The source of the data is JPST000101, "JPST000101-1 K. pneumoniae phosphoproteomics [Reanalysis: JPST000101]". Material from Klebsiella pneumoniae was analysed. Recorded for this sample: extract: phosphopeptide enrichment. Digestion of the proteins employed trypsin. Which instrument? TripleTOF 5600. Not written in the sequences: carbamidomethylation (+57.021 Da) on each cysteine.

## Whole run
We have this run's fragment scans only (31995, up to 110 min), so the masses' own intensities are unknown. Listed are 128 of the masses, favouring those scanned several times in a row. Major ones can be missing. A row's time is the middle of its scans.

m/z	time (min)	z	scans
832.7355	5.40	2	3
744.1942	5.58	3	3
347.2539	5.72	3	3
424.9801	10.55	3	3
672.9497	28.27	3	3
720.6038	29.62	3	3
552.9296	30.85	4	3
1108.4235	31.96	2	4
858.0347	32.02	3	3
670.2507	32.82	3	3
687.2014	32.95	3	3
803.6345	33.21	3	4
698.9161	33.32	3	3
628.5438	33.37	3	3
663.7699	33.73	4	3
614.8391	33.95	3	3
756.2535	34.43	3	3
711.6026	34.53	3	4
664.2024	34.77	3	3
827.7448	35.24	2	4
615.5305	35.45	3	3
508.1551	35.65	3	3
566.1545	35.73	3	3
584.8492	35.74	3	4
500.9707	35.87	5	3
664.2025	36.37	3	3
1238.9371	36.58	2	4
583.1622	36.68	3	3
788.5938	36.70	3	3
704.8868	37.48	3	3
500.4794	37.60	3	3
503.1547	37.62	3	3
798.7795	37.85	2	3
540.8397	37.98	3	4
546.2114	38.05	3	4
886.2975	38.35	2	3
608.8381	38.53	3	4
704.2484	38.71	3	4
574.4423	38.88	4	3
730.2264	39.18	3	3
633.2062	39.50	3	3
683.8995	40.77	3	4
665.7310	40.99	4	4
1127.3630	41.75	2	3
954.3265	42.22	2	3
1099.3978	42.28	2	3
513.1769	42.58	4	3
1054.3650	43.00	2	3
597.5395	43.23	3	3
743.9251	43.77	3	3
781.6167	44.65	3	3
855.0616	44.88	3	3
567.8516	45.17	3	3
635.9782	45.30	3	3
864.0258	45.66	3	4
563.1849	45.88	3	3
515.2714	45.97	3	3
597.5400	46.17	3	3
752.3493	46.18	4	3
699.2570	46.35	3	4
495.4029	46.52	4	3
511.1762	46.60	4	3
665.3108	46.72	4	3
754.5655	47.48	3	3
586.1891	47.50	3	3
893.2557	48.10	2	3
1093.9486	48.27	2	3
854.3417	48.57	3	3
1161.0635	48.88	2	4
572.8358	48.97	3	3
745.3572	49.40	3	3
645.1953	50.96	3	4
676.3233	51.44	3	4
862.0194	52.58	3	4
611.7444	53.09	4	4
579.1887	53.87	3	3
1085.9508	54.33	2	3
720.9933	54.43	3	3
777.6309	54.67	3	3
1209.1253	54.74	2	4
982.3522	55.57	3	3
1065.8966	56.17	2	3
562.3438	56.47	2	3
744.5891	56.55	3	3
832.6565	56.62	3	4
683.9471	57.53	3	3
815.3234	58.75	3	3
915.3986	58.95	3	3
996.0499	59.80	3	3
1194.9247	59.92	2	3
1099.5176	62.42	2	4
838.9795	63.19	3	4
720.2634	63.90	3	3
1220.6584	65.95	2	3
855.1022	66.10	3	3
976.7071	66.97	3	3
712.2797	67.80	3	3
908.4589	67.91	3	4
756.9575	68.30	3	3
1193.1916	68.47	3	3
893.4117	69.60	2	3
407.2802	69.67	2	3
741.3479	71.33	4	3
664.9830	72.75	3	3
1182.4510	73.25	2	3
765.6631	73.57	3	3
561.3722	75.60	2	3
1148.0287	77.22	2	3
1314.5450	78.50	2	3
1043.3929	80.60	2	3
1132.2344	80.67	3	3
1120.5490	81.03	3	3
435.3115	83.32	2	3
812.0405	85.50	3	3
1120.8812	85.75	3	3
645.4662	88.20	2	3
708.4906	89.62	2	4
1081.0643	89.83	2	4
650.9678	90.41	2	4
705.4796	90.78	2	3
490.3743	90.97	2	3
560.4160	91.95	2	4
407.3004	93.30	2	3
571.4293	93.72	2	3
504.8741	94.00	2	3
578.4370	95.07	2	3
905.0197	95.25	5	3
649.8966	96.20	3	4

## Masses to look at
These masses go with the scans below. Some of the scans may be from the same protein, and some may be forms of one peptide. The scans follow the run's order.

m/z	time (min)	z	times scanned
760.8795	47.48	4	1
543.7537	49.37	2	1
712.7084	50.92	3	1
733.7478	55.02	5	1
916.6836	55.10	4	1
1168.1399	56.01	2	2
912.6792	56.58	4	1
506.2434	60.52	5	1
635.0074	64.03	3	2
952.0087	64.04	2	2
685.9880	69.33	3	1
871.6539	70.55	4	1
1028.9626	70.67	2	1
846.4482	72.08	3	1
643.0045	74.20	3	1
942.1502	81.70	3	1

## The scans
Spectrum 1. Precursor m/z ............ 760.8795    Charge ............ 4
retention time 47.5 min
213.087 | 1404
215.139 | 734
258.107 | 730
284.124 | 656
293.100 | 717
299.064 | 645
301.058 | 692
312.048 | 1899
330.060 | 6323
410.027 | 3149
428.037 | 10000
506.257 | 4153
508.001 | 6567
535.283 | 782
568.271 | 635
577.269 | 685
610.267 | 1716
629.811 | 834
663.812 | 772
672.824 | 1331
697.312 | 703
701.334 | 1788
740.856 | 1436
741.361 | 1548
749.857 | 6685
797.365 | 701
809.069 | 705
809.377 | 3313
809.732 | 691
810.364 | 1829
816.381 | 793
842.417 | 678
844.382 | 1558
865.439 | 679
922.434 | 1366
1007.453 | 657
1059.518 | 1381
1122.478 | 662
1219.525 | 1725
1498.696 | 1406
Marked peaks:
506.26  y4+
809.38  y7+
922.43  y8+
1059.52  y9+
672.82  y12++
701.33  y13++
1498.70  y14+
749.86  y14++
215.14  b2+
663.81  y12-H2O++
740.86  y14-H2O++
741.36  y14-NH3++
865.44  b9-H2O+
258.11  internal AGE
568.27  internal PDNGAL
577.27  internal PGSPTH
Putative IDs:
- ITPDNGALTFAGEAALPGSPTHISTDHHGR, 0.90

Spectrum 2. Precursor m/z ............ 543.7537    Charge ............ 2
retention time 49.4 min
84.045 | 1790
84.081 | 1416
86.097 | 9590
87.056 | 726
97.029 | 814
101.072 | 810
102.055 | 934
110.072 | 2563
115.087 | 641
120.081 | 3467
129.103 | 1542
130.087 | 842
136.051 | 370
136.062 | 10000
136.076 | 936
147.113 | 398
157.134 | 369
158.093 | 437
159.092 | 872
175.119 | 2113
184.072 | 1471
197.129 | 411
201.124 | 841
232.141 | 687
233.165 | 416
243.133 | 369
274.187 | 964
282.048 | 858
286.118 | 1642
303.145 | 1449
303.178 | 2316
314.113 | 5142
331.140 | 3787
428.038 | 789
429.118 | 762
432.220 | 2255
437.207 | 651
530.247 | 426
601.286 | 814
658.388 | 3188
Marked peaks:
175.12  y1+
232.14  y2+
303.18  y3+
432.22  y4+
658.39  y6+
282.05  b2+
429.12  b3+
158.09  y1-NH3+
184.07  b2-H3PO4+
331.14  b3-H3PO4+
243.13  internal LE
84.05  E-H2O immonium
86.10  L/I immonium
87.06  N immonium
102.06  E immonium
120.08  F immonium
Putative IDs:
- S[Phospho]NFLLEAGR, 0.99

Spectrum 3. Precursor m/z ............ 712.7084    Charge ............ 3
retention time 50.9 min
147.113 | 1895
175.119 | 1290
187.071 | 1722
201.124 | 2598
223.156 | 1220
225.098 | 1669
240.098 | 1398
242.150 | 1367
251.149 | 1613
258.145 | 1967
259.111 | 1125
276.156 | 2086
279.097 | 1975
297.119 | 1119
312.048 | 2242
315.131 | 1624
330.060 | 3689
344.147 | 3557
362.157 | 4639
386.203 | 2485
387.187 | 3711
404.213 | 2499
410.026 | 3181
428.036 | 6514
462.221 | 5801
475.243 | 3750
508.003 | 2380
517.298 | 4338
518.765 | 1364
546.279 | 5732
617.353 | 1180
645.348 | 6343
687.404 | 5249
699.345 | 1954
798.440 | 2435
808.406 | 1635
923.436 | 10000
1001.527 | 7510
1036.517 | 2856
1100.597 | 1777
Marked peaks:
147.11  y1+
276.16  y2+
404.21  y3+
517.30  y4+
687.40  y6+
1001.53  y9+
1100.60  y10+
225.10  b2+
362.16  b3+
475.24  b4+
546.28  b5+
645.35  b6+
808.41  b7+
923.44  b8+
462.22  b8++
1036.52  b9+
518.77  b9++
258.15  y2-H2O+
386.20  y3-H2O+
387.19  y3-NH3+
798.44  y7-NH3+
344.15  b3-H2O+
617.35  a6+
187.07  internal GE
223.16  internal HI-CO
242.15  internal LQ
251.15  internal HI
279.10  internal YD
297.12  internal GEQ-H2O
315.13  internal GEQ
Putative IDs:
- SHHIAVYDIVGEQGLLQEK, 0.99

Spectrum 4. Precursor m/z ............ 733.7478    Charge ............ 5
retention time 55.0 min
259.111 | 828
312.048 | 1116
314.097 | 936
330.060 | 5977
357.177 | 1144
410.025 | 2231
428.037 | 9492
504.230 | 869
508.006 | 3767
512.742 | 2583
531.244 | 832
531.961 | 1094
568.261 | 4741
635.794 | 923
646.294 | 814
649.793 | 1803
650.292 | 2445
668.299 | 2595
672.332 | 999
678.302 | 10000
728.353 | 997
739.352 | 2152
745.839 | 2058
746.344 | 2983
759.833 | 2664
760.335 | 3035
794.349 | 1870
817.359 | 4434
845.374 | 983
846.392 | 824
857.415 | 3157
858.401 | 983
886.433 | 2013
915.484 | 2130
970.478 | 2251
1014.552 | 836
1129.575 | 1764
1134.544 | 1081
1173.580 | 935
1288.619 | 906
Marked peaks:
915.48  y7+
1014.55  y8+
1129.58  y9+
886.43  y22+++
531.24  b4+
668.30  b5+
504.23  b8++
568.26  b9++
649.79  b10++
678.30  b11++
759.83  b12++
650.29  b5-H2O+
357.18  internal NEL
760.34  b12++ iso1
Putative IDs:
- HM[Oxidation]VFHPNQQYGYCVNELNSSIDVWELKDPK as its M+1 isotope, 0.85

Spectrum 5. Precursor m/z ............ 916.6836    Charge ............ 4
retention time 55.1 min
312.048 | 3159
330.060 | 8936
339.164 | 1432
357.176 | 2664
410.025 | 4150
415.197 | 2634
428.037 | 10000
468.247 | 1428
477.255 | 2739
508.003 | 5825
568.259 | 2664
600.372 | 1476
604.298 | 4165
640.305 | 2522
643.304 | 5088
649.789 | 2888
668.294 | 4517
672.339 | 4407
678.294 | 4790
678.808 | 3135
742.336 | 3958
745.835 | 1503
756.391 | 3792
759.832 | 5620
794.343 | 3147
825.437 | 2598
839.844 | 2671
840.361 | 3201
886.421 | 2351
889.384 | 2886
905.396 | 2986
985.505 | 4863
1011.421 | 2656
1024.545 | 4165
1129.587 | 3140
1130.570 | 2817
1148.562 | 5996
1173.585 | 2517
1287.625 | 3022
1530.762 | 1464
Marked peaks:
600.37  y5+
1129.59  y9+
1530.76  y13+
886.42  y22+++
668.29  b5+
568.26  b9++
649.79  b10++
678.29  b11++
759.83  b12++
839.84  b13++
889.38  b14++
604.30  b5-CH4SO+
640.31  a5+
339.16  internal NEL-H2O
357.18  internal NEL
415.20  internal VWE
Putative IDs:
- HM[Oxidation]VFHPNQQYGYCVNELNSSIDVWELKDPK, 0.90

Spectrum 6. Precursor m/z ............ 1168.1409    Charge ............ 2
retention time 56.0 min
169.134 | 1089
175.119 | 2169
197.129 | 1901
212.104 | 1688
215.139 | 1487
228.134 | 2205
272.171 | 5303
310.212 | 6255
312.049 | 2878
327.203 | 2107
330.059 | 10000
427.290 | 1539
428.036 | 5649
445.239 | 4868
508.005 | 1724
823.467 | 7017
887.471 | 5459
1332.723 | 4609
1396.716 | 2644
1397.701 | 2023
Marked peaks:
445.24  y4+
887.47  y8+
1396.72  y13+
215.14  b2+
427.29  b4+
823.47  y8-CH4SO+
1332.72  y13-CH4SO+
197.13  b2-H2O+
310.21  b3-H2O+
327.20  internal VQV
Putative IDs:
- LTLVQVVDAPGQVQPM[Oxidation]VVSPNK, 0.60

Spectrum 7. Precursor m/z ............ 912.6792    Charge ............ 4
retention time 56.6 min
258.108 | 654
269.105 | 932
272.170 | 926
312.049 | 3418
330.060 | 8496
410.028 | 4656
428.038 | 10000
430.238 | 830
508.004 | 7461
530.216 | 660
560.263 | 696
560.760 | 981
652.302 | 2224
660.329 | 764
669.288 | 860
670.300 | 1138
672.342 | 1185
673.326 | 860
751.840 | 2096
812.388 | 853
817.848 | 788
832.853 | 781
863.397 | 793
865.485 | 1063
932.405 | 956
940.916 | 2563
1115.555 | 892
Compared with scan 5, the neutral mass is about 16.02 Da lighter. Moved by the same mass, divided by the ion's charge: that scan's b9++ to 560.26, b11++ to 670.30, b12++ to 751.84.
Marked peaks:
269.11  b2+
652.30  b5+
863.40  b7+
560.26  b9++
670.30  b11++
751.84  b12++
Putative IDs:
- HMVFHPNQQYGYCVNELNSSIDVWELKDPK, 0.60

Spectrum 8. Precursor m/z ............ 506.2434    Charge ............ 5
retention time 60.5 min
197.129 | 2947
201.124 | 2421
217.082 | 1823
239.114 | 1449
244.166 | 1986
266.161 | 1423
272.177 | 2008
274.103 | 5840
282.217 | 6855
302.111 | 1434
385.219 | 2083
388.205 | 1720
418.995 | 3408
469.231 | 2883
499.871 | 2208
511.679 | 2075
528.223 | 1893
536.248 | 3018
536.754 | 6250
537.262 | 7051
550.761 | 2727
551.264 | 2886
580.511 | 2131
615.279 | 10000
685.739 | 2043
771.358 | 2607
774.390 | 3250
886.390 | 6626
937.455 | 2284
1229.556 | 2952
Marked peaks:
385.22  y3+
771.36  y6+
886.39  y7+
274.10  b3+
774.39  b7+
937.46  b8+
469.23  b8++
550.76  b9++
1229.56  b10+
615.28  b10++
266.16  y2-H2O+
528.22  y8-NH3++
239.11  internal TH
302.11  internal WD
551.26  b9++ iso1
Putative IDs:
- SADLLHHYYEIIWDEEQTHK, 0.90

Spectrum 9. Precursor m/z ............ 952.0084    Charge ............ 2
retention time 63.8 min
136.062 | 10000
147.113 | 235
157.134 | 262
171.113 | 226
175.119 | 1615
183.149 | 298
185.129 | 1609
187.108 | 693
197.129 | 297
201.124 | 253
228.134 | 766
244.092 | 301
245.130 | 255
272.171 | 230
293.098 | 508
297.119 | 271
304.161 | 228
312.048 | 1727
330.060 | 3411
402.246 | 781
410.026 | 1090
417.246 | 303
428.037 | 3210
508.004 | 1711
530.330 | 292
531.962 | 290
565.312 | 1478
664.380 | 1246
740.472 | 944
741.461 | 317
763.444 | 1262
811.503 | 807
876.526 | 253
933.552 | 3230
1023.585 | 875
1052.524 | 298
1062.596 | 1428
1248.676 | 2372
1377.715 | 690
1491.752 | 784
Marked peaks:
175.12  y1+
402.25  y4+
565.31  y5+
664.38  y6+
763.44  y7+
876.53  y8+
933.55  y9+
1062.60  y10+
1248.68  y11+
1377.72  y12+
1491.75  y13+
185.13  b2+
157.13  a2+
228.13  internal GAV
Putative IDs:
- LAVQNEWEGLVVYGAVR, 0.99

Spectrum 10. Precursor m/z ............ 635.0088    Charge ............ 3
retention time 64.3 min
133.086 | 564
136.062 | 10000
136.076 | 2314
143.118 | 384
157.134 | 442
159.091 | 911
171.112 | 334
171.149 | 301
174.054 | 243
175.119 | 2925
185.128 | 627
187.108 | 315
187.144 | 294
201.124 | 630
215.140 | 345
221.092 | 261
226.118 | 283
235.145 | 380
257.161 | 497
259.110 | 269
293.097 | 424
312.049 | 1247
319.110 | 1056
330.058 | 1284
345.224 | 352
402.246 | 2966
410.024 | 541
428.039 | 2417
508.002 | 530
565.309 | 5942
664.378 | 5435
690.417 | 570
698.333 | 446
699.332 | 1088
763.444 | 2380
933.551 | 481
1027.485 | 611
Same neutral mass as scan 9, at another charge. Shared peaks include scan 9's b2+, y1+, y4+, y5+, y6+, y7+ and y9+.
Marked peaks:
175.12  y1+
345.22  y3+
402.25  y4+
565.31  y5+
664.38  y6+
763.44  y7+
933.55  y9+
185.13  b2+
1027.49  b9+
257.16  y2-NH3+
157.13  a2+
143.12  internal AV-CO
171.11  internal AV
221.09  internal YG
136.08  Y immonium
159.09  W immonium
Putative IDs:
- LAVQNEWEGLVVYGAVR, 0.99

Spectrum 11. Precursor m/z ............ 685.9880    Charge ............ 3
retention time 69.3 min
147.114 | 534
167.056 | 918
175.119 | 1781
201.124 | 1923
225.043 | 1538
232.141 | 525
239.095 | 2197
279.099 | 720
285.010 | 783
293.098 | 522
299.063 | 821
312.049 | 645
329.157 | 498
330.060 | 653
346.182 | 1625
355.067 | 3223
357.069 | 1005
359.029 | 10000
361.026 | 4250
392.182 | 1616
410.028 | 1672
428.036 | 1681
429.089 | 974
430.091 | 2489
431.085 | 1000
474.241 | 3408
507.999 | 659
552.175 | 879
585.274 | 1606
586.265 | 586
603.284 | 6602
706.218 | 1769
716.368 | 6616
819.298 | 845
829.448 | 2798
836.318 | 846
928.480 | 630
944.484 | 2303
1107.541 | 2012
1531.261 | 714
Marked peaks:
175.12  y1+
232.14  y2+
346.18  y3+
474.24  y4+
603.28  y5+
716.37  y6+
829.45  y7+
944.48  y8+
1107.54  y9+
552.18  b4+
836.32  b7+
329.16  y3-NH3+
585.27  y5-H2O+
586.27  y5-NH3+
706.22  b6-NH3+
819.30  b7-NH3+
279.10  internal YD
392.18  internal LYD
Putative IDs:
- CFEDNGLLYDLLEQNGR, 0.99

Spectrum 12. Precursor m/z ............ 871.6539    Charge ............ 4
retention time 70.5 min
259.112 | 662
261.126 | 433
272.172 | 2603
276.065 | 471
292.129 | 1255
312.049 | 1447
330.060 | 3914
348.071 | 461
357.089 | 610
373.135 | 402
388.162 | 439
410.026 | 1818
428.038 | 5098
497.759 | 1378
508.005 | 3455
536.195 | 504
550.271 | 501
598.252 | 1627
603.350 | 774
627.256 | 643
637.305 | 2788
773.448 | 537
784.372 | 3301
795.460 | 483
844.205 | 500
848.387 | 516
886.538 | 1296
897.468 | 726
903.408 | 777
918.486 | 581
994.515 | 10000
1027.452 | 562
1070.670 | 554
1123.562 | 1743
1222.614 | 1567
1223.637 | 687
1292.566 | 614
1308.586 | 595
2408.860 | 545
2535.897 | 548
Marked peaks:
550.27  y5+
637.31  y6+
784.37  y7+
897.47  y8+
994.52  y9+
497.76  y9++
1123.56  y10+
1222.61  y11+
373.14  internal QED
536.20  internal YQED
Putative IDs:
- [Acetyl]-M[Oxidation]KYDTSELCDIYQEDVNVVEPLFSNFGGR, 0.85

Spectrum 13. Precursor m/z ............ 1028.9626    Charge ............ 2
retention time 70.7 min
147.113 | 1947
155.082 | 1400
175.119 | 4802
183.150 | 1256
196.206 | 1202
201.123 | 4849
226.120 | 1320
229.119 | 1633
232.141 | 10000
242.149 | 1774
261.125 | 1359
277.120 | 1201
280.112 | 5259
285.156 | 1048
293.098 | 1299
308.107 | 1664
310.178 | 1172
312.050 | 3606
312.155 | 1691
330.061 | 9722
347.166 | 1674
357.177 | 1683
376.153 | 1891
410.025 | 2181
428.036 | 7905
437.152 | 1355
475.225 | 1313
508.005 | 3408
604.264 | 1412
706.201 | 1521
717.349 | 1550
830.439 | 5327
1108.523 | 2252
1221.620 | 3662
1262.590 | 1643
Compared with scan 11, this peptide measures about 0.97 Da heavier. Recurring here: that scan's y1+ and y2+. Shifted by that mass: that scan's y5+ to 604.26, y6+ to 717.35, y9+ to 1108.52.
Marked peaks:
175.12  y1+
232.14  y2+
347.17  y3+
475.23  y4+
604.26  y5+
717.35  y6+
830.44  y7+
1108.52  y9+
1221.62  y10+
308.11  b2+
437.15  b3+
706.20  b6-NH3+
280.11  a2+
201.12  internal DL-CO
229.12  internal DL
277.12  internal FE
285.16  internal NGL
Putative IDs:
- CFEDNGLLYDLLEQN[Deamidated]GR, 0.99

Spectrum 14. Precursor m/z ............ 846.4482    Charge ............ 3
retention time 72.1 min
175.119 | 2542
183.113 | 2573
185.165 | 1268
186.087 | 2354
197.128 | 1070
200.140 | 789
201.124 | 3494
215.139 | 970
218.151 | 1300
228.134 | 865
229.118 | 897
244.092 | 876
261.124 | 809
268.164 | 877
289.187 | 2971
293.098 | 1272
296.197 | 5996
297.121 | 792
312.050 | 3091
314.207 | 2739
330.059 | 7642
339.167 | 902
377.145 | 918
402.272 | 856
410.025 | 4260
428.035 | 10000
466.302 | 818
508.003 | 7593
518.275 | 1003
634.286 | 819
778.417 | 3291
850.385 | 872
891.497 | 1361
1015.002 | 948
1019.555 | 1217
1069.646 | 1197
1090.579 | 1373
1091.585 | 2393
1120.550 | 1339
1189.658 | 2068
Marked peaks:
218.15  y2+
289.19  y3+
402.27  y4+
778.42  y7+
891.50  y8+
1019.56  y9+
1090.58  y10+
1189.66  y11+
201.12  b2+
314.21  b3+
200.14  y2-H2O+
183.11  b2-H2O+
296.20  b3-H2O+
377.15  internal DNF
Putative IDs:
- VTLVSSGYDLGQQVAQIDNFIAAK, 0.90

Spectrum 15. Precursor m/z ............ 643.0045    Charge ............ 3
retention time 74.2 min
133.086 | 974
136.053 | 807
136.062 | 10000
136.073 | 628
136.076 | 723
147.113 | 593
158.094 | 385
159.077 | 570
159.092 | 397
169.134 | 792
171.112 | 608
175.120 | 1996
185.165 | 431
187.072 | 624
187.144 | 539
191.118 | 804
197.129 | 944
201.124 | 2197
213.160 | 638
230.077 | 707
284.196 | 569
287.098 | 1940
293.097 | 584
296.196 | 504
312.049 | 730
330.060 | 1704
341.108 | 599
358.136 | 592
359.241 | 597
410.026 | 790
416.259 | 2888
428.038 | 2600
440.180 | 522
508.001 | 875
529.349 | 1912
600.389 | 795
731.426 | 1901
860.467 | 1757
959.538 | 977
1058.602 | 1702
Marked peaks:
175.12  y1+
359.24  y3+
416.26  y4+
529.35  y5+
600.39  y6+
731.43  y7+
860.47  y8+
959.54  y9+
1058.60  y10+
230.08  b2+
287.10  b3+
358.14  b4+
158.09  y1-NH3+
341.11  b4-NH3+
440.18  b5-NH3+
296.20  internal PVV
Putative IDs:
- DNGAVSEPVVVEMAIGALR, 0.99

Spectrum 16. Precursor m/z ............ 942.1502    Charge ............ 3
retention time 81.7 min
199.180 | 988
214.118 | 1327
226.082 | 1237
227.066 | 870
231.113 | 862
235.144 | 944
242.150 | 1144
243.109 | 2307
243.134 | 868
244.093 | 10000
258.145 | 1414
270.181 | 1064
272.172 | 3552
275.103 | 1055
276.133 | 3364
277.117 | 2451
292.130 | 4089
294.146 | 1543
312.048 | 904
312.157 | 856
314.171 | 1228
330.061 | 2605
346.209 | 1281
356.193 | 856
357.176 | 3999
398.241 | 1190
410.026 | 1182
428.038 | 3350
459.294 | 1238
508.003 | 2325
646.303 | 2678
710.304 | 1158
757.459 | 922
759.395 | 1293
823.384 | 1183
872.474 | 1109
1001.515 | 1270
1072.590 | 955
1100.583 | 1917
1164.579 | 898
Marked peaks:
346.21  y3+
459.29  y4+
757.46  y7+
1072.59  y10+
214.12  b3+
398.24  b5+
258.15  y2-NH3+
Putative IDs:
- AAALALNVGDSTTFDSFASEVAQVLAQK, 0.60

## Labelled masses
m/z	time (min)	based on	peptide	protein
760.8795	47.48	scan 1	ITPDNGALTFAGEAALPGSPTHISTDHHGR	pgl
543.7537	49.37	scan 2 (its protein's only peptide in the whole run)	S[Phospho]NFLLEAGR	gutQ (rests on one peptide)
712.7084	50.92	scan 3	SHHIAVYDIVGEQGLLQEK	pgl
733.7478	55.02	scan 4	HM[Oxidation]VFHPNQQYGYCVNELNSSIDVWELKDPK as its M+1 isotope	pgl
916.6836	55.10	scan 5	HM[Oxidation]VFHPNQQYGYCVNELNSSIDVWELKDPK	pgl
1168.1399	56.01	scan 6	LTLVQVVDAPGQVQPM[Oxidation]VVSPNK (uncertain)	pgl, if the peptide is right
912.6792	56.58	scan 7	HMVFHPNQQYGYCVNELNSSIDVWELKDPK (uncertain)	pgl, if the peptide is right
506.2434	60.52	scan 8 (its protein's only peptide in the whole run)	SADLLHHYYEIIWDEEQTHK	KPN78578_10770 (rests on one peptide)
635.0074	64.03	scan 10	LAVQNEWEGLVVYGAVR	rraA
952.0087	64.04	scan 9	LAVQNEWEGLVVYGAVR	rraA
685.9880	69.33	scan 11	CFEDNGLLYDLLEQNGR	rraA
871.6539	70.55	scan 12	[Acetyl]-M[Oxidation]KYDTSELCDIYQEDVNVVEPLFSNFGGR	rraA
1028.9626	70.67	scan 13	CFEDNGLLYDLLEQN[Deamidated]GR	rraA
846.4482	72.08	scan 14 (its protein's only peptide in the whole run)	VTLVSSGYDLGQQVAQIDNFIAAK	ABC transporter substrate-binding protein (A0A927HUG8) (rests on one peptide)
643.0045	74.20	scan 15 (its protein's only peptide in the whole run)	DNGAVSEPVVVEMAIGALR	CinA C-terminal domain-containing protein (A0A3A4PZZ4) (rests on one peptide)
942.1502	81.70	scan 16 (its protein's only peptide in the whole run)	AAALALNVGDSTTFDSFASEVAQVLAQK (uncertain)	Oxidoreductase (A0A332QGN1), if the peptide is right (rests on one peptide)

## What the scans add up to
- Scans 1, 3, 4 and 5: 3 peptides of 6-phosphogluconolactonase (pgl, A6T6J6). These scans cover residues 65-94, 180-209 and 296-314 of its 331 residues. Scans 6 and 7 may belong here too.
- Scans 9, 10, 11, 12 and 13: 3 peptides of Regulator of ribonuclease activity A (rraA, A6TGB9). These scans cover residues 1-29, 41-57 and 81-97 of its 161 residues.